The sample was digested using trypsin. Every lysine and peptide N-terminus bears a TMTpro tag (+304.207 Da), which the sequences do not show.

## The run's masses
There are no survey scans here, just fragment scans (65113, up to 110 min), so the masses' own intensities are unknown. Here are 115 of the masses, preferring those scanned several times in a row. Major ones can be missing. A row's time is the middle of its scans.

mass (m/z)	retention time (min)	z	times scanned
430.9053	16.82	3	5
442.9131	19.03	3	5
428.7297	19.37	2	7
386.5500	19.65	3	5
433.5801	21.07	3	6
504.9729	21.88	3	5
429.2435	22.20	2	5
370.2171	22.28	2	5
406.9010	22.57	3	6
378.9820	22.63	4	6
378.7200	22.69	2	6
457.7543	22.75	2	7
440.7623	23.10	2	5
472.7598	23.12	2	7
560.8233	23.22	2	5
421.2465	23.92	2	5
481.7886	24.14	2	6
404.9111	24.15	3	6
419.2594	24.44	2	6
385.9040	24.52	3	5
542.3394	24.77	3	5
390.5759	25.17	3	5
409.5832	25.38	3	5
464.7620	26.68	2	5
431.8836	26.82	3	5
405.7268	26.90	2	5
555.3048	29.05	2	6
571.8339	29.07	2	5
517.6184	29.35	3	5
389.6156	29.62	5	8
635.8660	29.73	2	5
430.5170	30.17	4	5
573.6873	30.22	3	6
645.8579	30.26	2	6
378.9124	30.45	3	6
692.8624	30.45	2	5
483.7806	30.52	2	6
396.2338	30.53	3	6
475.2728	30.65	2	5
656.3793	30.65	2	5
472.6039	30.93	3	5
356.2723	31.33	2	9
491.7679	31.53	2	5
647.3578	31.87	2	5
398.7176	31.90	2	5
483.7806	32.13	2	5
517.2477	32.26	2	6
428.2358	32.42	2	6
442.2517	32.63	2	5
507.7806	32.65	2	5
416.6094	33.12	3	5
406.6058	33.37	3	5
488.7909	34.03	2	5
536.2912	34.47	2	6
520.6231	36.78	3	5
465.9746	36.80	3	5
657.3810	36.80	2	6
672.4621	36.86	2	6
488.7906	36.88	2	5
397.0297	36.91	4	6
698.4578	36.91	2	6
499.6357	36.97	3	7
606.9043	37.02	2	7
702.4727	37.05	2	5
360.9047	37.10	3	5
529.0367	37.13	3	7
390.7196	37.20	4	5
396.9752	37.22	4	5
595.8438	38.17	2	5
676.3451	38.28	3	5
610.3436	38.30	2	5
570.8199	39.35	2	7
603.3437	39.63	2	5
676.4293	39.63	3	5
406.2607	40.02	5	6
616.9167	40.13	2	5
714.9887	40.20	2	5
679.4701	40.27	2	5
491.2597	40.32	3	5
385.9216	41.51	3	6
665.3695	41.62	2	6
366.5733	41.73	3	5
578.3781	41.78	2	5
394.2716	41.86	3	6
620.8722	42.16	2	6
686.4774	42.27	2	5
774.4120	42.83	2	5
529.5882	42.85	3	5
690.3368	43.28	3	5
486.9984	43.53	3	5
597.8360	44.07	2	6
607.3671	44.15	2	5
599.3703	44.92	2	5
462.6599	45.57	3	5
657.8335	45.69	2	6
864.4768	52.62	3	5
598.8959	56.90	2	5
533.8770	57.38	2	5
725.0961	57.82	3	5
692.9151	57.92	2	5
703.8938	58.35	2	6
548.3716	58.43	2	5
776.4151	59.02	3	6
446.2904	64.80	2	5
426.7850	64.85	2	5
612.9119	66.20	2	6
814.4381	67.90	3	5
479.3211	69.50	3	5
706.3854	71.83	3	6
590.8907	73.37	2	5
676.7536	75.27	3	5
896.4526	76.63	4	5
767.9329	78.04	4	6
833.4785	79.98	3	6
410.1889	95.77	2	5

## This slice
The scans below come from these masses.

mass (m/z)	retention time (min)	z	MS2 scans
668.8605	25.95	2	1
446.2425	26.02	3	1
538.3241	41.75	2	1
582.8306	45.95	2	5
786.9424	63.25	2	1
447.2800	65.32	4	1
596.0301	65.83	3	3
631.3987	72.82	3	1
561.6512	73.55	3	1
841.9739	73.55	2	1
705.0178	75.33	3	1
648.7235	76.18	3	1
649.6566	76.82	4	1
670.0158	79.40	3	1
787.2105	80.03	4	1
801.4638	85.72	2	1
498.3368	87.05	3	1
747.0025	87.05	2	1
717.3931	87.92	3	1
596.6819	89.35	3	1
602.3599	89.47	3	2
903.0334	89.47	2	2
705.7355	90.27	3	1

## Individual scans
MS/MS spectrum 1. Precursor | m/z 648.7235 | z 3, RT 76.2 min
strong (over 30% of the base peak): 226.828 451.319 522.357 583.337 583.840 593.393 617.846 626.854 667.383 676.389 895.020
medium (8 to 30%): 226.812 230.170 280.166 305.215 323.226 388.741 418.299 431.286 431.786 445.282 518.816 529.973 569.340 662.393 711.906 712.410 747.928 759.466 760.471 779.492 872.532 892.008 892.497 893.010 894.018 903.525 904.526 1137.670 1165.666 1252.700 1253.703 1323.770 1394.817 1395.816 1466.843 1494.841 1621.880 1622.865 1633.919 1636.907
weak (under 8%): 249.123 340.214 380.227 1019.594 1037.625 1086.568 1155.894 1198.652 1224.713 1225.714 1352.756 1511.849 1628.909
Best match: RFAPIFESVAAK
Estimated confidence: 0.99
Ions assigned:
b8^2: 626.854
y3: 593.393
y2: 522.357
y1: 451.319
b7^2 iso1: 583.840
b7^2: 583.337
b8-H2O^2: 617.846
b9^2: 676.389
b9-H2O^2: 667.383
b3-NH3: 662.393
b10^2 iso1: 712.410
b10^2: 711.906
b6^2: 518.816
b5^2: 445.282
cleaved tag: 305.215
b5-NH3: 872.532
b7: 1165.666
y5: 779.492
a7: 1137.670
b4^2: 388.741
b8: 1252.700
a8 iso1: 1225.714
b4-NH3^2: 380.227
b3^2: 340.214
b6-NH3: 1019.594
a8: 1224.713

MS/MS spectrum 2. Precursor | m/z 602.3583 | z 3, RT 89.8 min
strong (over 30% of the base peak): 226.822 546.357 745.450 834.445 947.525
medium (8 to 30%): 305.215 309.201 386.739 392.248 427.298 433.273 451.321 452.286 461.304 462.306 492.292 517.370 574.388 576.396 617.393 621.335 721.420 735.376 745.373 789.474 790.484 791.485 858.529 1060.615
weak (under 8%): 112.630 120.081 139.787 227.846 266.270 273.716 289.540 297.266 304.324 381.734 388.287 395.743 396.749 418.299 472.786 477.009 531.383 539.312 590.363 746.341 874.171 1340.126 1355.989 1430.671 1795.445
Best match: AGIAQILVNEGFIR
Estimated confidence: 0.99
Ions assigned:
b5: 745.450
b3: 546.357
y7: 834.445
y8: 947.525
b4: 617.393
y6: 735.376
b2: 433.273
y9: 1060.615
y4: 492.292
cleaved tag: 305.215
b6: 858.529
y5: 621.335
immonium F: 120.081

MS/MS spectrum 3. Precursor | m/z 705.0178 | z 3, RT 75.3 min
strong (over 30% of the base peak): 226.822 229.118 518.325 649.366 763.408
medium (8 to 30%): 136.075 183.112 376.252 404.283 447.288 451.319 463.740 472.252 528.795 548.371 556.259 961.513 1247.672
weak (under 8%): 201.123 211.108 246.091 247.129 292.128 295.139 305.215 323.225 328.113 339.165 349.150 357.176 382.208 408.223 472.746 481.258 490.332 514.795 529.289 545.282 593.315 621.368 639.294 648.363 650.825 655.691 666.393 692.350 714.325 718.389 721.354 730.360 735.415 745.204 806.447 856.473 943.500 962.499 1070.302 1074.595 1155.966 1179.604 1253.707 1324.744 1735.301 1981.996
Best match: AAAMNPTLEDTGYQVEV
Estimated confidence: 0.99
Ions assigned:
b5: 763.408
b4: 649.366
b3: 518.325
y2-H2O: 229.118
immonium Y: 136.075
b2: 447.288
b1: 376.252
b7: 961.513
y15^3: 556.259
a5: 735.415
YQ internal: 292.128
a3: 490.332
cleaved tag: 305.215
y2: 247.129
b7-H2O: 943.500
a4: 621.368
QVE internal: 357.176
b8: 1074.595
QVE-H2O internal: 339.165
MN internal: 246.091
GYQ internal: 349.150

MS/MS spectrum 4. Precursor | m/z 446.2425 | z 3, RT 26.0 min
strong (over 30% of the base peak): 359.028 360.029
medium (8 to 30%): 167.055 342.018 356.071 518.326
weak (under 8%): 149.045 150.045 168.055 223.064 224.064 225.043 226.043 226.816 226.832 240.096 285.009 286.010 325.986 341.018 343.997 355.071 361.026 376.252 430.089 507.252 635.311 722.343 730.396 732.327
Best match: AAAPSGASTGSR
Estimated confidence: 0.90
Ions assigned:
b3: 518.326
y8: 722.343
y5: 507.252
b1: 376.252
y7: 635.311

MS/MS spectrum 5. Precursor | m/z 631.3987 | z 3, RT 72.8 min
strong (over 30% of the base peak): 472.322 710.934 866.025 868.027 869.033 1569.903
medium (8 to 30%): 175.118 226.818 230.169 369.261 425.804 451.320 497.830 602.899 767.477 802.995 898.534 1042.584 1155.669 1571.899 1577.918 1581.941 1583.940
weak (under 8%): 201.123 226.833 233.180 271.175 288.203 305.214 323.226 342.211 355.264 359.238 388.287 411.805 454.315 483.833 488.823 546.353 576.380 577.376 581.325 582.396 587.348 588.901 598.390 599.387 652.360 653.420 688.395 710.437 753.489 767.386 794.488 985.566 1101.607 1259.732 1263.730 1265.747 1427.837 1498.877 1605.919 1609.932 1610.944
Best match: KIGSPITDLALR
Estimated confidence: 0.99
Ions assigned:
y4: 472.322
b8^2: 710.934
y10: 1042.584
b4^2: 497.830
y8: 898.534
y11: 1155.669
y1: 175.118
b1^2: 369.261
b9^2: 767.477
b6^2: 602.899
b2^2: 425.804
b10^2: 802.995
y6: 688.395
b3^2: 454.315
y9: 985.566
b10-NH3^2: 794.488
cleaved tag: 305.214
y3-NH3: 342.211
b4-H2O^2: 488.823
b5^2: 546.353
y2-NH3: 271.175
y5: 587.348
b7^2: 653.420
y3: 359.238
y2: 288.203

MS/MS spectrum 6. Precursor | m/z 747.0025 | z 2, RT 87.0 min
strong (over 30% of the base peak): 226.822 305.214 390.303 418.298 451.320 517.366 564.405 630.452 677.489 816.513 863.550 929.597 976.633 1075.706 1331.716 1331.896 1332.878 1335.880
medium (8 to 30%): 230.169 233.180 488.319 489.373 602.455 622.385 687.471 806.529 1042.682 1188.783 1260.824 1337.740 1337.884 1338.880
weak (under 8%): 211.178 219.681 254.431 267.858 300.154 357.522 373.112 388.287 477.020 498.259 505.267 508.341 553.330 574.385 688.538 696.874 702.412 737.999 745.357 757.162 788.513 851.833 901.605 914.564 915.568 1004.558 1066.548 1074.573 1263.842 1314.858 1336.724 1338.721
Best match: IVIGELLK
Estimated confidence: 0.99
Ions assigned:
b1: 418.298
b2: 517.366
y1: 451.320
y5: 863.550
b3: 630.452
b5: 816.513
y7: 1075.706
y6: 976.633
b6: 929.597
a1: 390.303
cleaved tag: 305.214
y2: 564.405
y3: 677.489
b7: 1042.682
b4: 687.471
y4: 806.529
a2: 489.373
a3: 602.455
parent-H2O^2: 737.999
y4-H2O: 788.513
a6: 901.605
IGE internal: 300.154

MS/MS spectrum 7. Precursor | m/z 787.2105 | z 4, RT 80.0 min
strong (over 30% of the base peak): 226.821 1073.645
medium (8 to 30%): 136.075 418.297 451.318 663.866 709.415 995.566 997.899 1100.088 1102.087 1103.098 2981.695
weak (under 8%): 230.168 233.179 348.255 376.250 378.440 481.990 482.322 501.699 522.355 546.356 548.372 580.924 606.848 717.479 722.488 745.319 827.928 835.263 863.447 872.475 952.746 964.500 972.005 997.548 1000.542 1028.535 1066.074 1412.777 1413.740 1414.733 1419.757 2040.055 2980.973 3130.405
Best match: ALGYYQPTIEFDLRPPPKK
Estimated confidence: 0.90
Ions assigned:
y13^2: 1073.645
b4: 709.415
immonium Y: 136.075
y1: 451.318
b5: 872.475
b6: 1000.542
b3: 546.356
y3-NH3^2: 482.322
b1: 376.250
y7^3: 481.990
y7^2: 722.488
a1: 348.255

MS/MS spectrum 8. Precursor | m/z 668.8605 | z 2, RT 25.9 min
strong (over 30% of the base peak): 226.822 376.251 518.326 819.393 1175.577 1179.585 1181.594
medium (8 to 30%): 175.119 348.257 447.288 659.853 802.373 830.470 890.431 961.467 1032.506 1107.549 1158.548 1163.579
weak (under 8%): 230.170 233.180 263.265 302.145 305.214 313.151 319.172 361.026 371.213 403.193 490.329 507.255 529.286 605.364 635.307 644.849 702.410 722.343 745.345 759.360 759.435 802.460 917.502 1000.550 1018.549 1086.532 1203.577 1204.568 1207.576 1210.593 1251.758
The same neutral mass as scan 4, at another charge and at about the same time. Recurring here: that scan's b1, b3, y5, y7 and y8.
Best match: AAAPSGASTGSR
Estimated confidence: 0.99
Ions assigned:
b3: 518.326
y9: 819.393
b1: 376.251
y11: 961.467
b2: 447.288
y10: 890.431
parent-H2O^2: 659.853
y1: 175.119
a1: 348.257
y9-NH3: 802.373
b7: 830.470
cleaved tag: 305.214
y3-NH3: 302.145
b8: 917.502
APSG internal: 313.151
b5: 702.410
b6: 759.435
y3: 319.172
a3: 490.329
y7: 635.307
y4-NH3: 403.193
y5: 507.255
y8: 722.343
b9: 1018.549

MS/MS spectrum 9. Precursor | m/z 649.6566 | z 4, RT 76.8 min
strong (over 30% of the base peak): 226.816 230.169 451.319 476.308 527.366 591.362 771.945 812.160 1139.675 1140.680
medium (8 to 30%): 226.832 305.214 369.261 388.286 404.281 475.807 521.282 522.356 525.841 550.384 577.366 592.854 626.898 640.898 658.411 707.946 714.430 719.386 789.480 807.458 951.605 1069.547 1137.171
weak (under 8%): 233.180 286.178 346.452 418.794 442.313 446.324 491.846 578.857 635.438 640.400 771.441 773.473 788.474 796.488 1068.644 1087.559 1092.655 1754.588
Best match: KVDVMVFDAVKK
Estimated confidence: 0.99
Ions assigned:
y1: 451.319
b3^2: 476.308
b5^2: 591.362
y4^2: 527.366
b8^2: 771.945
b4^2: 525.841
b6^2: 640.898
cleaved tag: 305.214
y6^2: 658.411
b9^2: 807.458
y7^2: 707.946
b1^2: 369.261
b3: 951.605
b7^2: 714.430
y8^2: 773.473
y2^2: 442.313
y3^2: 491.846
b2^2: 418.794

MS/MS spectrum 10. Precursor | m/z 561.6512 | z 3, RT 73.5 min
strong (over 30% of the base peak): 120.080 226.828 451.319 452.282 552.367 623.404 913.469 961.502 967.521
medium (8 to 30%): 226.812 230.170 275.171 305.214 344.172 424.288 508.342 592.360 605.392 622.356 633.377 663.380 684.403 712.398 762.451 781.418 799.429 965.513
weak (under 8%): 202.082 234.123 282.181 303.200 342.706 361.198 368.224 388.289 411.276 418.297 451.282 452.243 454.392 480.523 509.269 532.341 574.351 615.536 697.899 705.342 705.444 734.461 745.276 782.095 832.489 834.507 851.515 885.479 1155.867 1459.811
Best match: FPYSNFATK
Estimated confidence: 0.99
Ions assigned:
b1: 452.282
y2: 552.367
immonium F: 120.080
y1: 451.319
b5: 913.469
y3: 623.404
b3: 712.398
b4-H2O: 781.418
a1: 424.288
cleaved tag: 305.214
b4: 799.429
y3-H2O: 605.392
a3: 684.403
y3-H2O^2: 303.200
a5: 885.479
SN internal: 202.082

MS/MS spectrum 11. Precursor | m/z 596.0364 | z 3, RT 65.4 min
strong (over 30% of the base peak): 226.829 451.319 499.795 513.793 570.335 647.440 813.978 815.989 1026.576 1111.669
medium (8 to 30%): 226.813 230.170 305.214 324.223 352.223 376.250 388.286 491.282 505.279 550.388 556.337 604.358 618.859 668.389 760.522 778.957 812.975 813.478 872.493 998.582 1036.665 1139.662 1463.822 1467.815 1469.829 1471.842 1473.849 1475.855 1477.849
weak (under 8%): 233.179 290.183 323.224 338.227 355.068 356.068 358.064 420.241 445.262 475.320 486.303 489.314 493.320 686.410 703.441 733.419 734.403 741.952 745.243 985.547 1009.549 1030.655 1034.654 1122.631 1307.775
Best match: IREWHLPVK
Estimated confidence: 0.99
Ions assigned:
y3: 647.440
b5^2: 513.793
y1: 451.319
b6^2: 570.335
a6: 1111.669
b5: 1026.576
b6: 1139.662
y2: 550.388
b4-NH3: 872.493
b5-NH3^2: 505.279
cleaved tag: 305.214
a5: 998.582
b7^2: 618.859
y4: 760.522
y3^2: 324.223
b8^2: 668.389
b3^2: 352.223
b4^2: 445.262
b3-NH3: 686.410
b5-NH3: 1009.549
b6-NH3: 1122.631
b3: 703.441

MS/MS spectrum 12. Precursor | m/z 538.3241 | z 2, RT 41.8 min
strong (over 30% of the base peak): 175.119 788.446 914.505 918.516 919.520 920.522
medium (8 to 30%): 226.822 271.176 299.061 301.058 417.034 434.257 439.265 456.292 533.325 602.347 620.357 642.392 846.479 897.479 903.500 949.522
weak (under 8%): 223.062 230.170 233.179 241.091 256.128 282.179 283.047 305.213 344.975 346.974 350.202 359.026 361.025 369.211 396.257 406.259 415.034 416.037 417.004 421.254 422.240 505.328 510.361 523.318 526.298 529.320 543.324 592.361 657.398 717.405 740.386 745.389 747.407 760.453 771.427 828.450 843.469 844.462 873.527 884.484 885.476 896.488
Best match: EVSPAIR
Estimated confidence: 0.99
Ions assigned:
b5: 788.446
y1: 175.119
b3: 620.357
y6: 642.392
y4-NH3: 439.265
b2: 533.325
y4: 456.292
b1: 434.257
b3-H2O: 602.347
y2-NH3: 271.176
a5: 760.453
y5: 543.324
y5-NH3: 526.298
parent-H2O^2: 529.320
SPA internal: 256.128
cleaved tag: 305.213
PAI internal: 282.179
SPAI internal: 369.211
a1: 406.259
a2: 505.328
a3: 592.361
b4: 717.405

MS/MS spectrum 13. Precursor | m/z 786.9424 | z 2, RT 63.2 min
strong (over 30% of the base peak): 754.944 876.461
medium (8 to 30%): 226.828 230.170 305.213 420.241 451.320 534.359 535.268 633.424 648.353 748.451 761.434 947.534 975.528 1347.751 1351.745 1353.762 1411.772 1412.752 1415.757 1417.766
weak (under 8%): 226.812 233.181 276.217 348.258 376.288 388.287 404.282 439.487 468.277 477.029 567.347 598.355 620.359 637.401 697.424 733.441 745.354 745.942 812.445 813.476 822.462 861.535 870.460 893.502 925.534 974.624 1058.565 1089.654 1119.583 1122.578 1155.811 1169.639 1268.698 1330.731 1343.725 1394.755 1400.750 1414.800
Best match: DDIIDVM(+15.99)K
Estimated confidence: 0.99
Ions assigned:
parent-CH4SO^2: 754.944
b5: 876.461
b2: 535.268
y1: 451.320
b6: 975.528
b3: 648.353
b4: 761.434
y3-CH4SO: 633.424
b1: 420.241
y2-CH4SO: 534.359
cleaved tag: 305.213
a6: 947.534
y4-CH4SO: 748.451
y3: 697.424
y5-CH4SO: 861.535
y2: 598.355
y6-CH4SO: 974.624
b7-CH4SO: 1058.565
y4: 812.445
b7: 1122.578
a3: 620.359
y5: 925.534
a4: 733.441

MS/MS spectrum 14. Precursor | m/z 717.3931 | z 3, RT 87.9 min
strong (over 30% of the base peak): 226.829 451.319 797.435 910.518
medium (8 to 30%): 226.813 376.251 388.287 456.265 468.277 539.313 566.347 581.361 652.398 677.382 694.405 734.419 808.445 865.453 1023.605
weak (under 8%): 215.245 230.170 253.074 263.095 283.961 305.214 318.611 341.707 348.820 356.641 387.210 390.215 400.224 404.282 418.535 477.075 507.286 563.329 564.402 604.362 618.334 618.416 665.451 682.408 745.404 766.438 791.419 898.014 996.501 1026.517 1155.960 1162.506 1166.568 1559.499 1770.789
Best match: YITDILTSMNQDK
Estimated confidence: 0.99
Ions assigned:
b4: 797.435
b5: 910.518
y1: 451.319
y2: 566.347
y4: 808.445
b1: 468.277
y3: 694.405
b2: 581.361
b6: 1023.605
cleaved tag: 305.214
y4-NH3: 791.419
b3: 682.408
y6: 1026.517

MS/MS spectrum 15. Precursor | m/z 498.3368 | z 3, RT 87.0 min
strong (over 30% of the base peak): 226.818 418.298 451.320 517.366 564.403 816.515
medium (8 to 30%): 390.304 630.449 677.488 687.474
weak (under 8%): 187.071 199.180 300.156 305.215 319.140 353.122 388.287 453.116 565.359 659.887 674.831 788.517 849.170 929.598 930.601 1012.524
Same neutral mass as scan 6, at another charge and at about the same time. Shared peaks include that scan's b2, b3, b4, b5, b6, y1, y2 and y3.
Best match: IVIGELLK
Estimated confidence: 0.99
Ions assigned:
y1: 451.320
y2: 564.403
b2: 517.366
b5: 816.515
b1: 418.298
b4: 687.474
b3: 630.449
a1: 390.304
y3: 677.488
cleaved tag: 305.215
y4-H2O: 788.517
GE internal: 187.071
IGE internal: 300.156
b6 iso1: 930.601
b6: 929.598

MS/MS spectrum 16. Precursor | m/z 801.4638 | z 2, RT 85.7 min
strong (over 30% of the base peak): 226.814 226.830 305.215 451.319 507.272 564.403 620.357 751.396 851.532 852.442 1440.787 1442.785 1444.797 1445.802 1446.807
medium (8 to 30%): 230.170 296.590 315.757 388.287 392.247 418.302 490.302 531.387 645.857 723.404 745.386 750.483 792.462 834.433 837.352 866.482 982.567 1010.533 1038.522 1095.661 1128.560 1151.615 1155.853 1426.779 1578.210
Best match: SDLMTWLK
Estimated confidence: 0.99
Ions assigned:
y1: 451.319
b2: 507.272
b5: 852.442
y2: 564.403
b4: 751.396
b3: 620.357
y4: 851.532
cleaved tag: 305.215
b7: 1151.615
y6: 1095.661
y3: 750.483
parent-H2O^2: 792.462
b5-H2O: 834.433
b6: 1038.522
y5: 982.567
a4: 723.404
b1: 392.247
a6: 1010.533

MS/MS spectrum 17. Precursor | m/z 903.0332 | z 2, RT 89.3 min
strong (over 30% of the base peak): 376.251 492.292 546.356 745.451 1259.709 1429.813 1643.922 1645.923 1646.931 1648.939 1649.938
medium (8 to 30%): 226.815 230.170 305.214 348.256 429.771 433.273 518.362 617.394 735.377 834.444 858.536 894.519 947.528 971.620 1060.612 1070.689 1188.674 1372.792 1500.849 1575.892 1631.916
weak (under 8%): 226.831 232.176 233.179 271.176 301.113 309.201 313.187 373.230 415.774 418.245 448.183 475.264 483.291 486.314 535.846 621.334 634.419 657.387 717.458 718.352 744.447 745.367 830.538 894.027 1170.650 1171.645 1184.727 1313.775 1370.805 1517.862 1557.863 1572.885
The same neutral mass as scan 2, in a different charge state and at about the same time. The peaks in common include scan 2's b5, b6, y4, y5, y6, y7, y8 and y9.
Best match: AGIAQILVNEGFIR
Estimated confidence: 0.99
Ions assigned:
y4: 492.292
y13: 1429.813
y11: 1259.709
b5: 745.451
b1: 376.251
b3: 546.356
b6: 858.536
b2: 433.273
y8: 947.528
b4: 617.394
b7: 971.620
y10: 1188.674
a3: 518.362
y9: 1060.612
b12-NH3: 1500.849
y7: 834.444
a1: 348.256
y6: 735.377
b8: 1070.689
parent-NH3^2: 894.519
cleaved tag: 305.214
y12: 1372.792
parent-H2O^2: 894.027
y6-NH3: 718.352
y5: 621.334
b10: 1313.775
y2-NH3: 271.176
y10-NH3: 1171.645
b9: 1184.727
y4-NH3: 475.264
a5: 717.458
NEG internal: 301.113
a6: 830.538
b12: 1517.862
y3-NH3: 418.245
NEGF internal: 448.183
IAQ internal: 313.187
b11: 1370.805

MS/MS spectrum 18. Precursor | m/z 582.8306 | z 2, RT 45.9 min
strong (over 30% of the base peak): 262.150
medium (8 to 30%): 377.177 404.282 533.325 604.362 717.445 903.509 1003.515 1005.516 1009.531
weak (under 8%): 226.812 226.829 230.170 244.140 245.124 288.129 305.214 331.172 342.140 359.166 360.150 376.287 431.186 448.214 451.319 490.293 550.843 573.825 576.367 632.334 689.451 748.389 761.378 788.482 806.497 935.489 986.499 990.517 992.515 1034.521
Best match: VEALAN(+0.98)SR
Estimated confidence: 0.99
Ions assigned:
y2: 262.150
b6: 903.509
b3: 604.362
b1: 404.282
y3: 377.177
b4: 717.445
b2: 533.325
b5: 788.482
y6: 632.334
y2-NH3: 245.124
a1: 376.287
cleaved tag: 305.214
y3-NH3: 360.150
y3-H2O: 359.166
y7: 761.378
y2-H2O: 244.140
a4: 689.451
y4-NH3: 431.186
a3: 576.367
parent-H2O^2: 573.825
y4: 448.214

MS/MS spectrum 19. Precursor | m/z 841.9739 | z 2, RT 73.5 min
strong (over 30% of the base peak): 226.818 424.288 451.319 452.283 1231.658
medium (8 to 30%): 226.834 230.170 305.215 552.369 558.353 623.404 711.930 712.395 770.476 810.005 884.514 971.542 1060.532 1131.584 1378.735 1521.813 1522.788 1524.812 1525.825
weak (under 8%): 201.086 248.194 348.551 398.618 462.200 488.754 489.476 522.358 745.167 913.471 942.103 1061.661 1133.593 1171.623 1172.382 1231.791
The same neutral mass as scan 10, in a different charge state and at about the same time. Recurring here: scan 10's b1, b3, b5, y1, y2 and y3.
Best match: FPYSNFATK
Estimated confidence: 0.99
Ions assigned:
b1: 452.283
y8: 1231.658
y1: 451.319
a1: 424.288
y2: 552.369
cleaved tag: 305.215
y3: 623.404
y4: 770.476
y6: 971.542
b7: 1131.584
b3: 712.395
b6: 1060.532
y5: 884.514
PYSN internal: 462.200
b5: 913.471

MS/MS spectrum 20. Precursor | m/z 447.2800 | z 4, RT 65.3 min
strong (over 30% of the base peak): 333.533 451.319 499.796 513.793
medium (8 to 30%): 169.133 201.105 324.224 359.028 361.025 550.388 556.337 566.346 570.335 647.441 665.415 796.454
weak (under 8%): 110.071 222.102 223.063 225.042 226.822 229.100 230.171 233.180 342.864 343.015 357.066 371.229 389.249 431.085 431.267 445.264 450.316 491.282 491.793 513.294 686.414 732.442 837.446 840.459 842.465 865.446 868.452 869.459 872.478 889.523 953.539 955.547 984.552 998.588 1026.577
The same neutral mass as scan 11, in a different charge state and at about the same time. Shared peaks include scan 11's b4^2, b5, b5^2, b6^2, y1, y2, y3 and y3^2.
Best match: IREWHLPVK
Estimated confidence: 0.99
Ions assigned:
b5^2: 513.793
y1: 451.319
y2: 550.388
y3: 647.441
b6^2: 570.335
y3^2: 324.224
immonium H: 110.071
b4^2: 445.264
b5^3: 342.864
b4: 889.523
b5: 1026.577
b3-NH3: 686.414
a5: 998.588

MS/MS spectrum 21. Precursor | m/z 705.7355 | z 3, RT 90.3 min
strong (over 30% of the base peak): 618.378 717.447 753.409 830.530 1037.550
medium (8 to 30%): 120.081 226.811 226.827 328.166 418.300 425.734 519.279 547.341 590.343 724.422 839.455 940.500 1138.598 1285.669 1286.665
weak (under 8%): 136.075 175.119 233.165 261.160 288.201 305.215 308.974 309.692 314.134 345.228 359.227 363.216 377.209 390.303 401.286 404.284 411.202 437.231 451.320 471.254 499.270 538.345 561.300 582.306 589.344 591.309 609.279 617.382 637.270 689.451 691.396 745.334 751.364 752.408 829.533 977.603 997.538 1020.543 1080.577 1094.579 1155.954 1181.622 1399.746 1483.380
Best match: LEAVIFTPTDWHLLR
Estimated confidence: 0.99
Ions assigned:
b4: 717.447
b3: 618.378
y8: 1037.550
b5: 830.530
y5: 724.422
b2: 547.341
immonium F: 120.081
y8^2: 519.279
y9: 1138.598
y10 iso1: 1286.665
y6: 839.455
y10: 1285.669
y7: 940.500
b1: 418.300
a4: 689.451
y4: 538.345
b6: 977.603
y1: 175.119
y3: 401.286
y2: 288.201
y4-NH3^2: 261.160
WHL internal: 437.231
PTDWH internal: 637.270
cleaved tag: 305.215
PTD internal: 314.134
a1: 390.303

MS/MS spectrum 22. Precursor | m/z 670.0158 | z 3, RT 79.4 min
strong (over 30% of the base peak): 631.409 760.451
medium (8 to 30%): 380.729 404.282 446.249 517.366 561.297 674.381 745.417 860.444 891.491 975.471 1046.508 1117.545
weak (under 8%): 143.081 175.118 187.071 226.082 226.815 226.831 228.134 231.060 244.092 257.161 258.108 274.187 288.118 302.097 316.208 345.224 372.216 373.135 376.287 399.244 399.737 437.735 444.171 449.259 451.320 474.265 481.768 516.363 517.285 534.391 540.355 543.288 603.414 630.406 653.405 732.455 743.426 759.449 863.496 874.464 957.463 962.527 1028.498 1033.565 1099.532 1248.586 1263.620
Best match: VLNEMAADDALSEAVR
Estimated confidence: 0.99
Ions assigned:
b4: 760.451
b3: 631.409
y5: 561.297
y10: 1046.508
y9: 975.471
b1: 404.282
y7: 745.417
y11: 1117.545
b2: 517.366
y6: 674.381
y8: 860.444
b5: 891.491
y1: 175.118
a4: 732.455
y3: 345.224
ADD internal: 302.097
b6: 962.527
y4: 474.265
AADD internal: 373.135
NE internal: 244.092
y2: 274.187
a1: 376.287
SEA internal: 288.118
y12: 1248.586
AAD internal: 258.108
y11-H2O: 1099.532
b5-NH3: 874.464
y10-H2O: 1028.498
a5: 863.496
NE-H2O internal: 226.082
y9-H2O: 957.463
b4-NH3: 743.426
LN internal: 228.134
AA internal: 143.081
AD internal: 187.071
y2-NH3: 257.161
a3: 603.414
b9: 1263.620
b7: 1033.565
DD internal: 231.060
y5-H2O: 543.288

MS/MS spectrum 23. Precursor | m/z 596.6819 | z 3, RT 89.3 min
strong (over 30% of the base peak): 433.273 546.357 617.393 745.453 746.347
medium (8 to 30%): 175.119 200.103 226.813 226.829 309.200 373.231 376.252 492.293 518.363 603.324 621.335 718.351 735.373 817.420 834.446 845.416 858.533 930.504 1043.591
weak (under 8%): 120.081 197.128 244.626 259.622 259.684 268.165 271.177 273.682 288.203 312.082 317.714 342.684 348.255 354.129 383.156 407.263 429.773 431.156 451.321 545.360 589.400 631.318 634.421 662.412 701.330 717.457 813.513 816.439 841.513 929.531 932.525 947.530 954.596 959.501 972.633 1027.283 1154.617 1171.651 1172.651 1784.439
Best match: unidentified

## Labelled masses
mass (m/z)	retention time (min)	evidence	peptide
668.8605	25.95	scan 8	AAAPSGASTGSR
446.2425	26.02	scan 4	AAAPSGASTGSR
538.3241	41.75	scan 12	EVSPAIR
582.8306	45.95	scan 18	VEALAN(+0.98)SR
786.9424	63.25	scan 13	DDIIDVM(+15.99)K
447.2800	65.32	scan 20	IREWHLPVK
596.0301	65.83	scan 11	IREWHLPVK
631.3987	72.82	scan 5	KIGSPITDLALR
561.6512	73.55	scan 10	FPYSNFATK
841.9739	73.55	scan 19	FPYSNFATK
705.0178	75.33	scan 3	AAAMNPTLEDTGYQVEV
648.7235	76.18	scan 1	RFAPIFESVAAK
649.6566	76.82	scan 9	KVDVMVFDAVKK
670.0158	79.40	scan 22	VLNEMAADDALSEAVR
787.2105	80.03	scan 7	ALGYYQPTIEFDLRPPPKK
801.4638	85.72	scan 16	SDLMTWLK
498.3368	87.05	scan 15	IVIGELLK
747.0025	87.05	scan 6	IVIGELLK
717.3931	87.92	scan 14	YITDILTSMNQDK
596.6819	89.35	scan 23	not assigned
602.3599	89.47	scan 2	AGIAQILVNEGFIR
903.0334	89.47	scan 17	AGIAQILVNEGFIR
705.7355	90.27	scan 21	LEAVIFTPTDWHLLR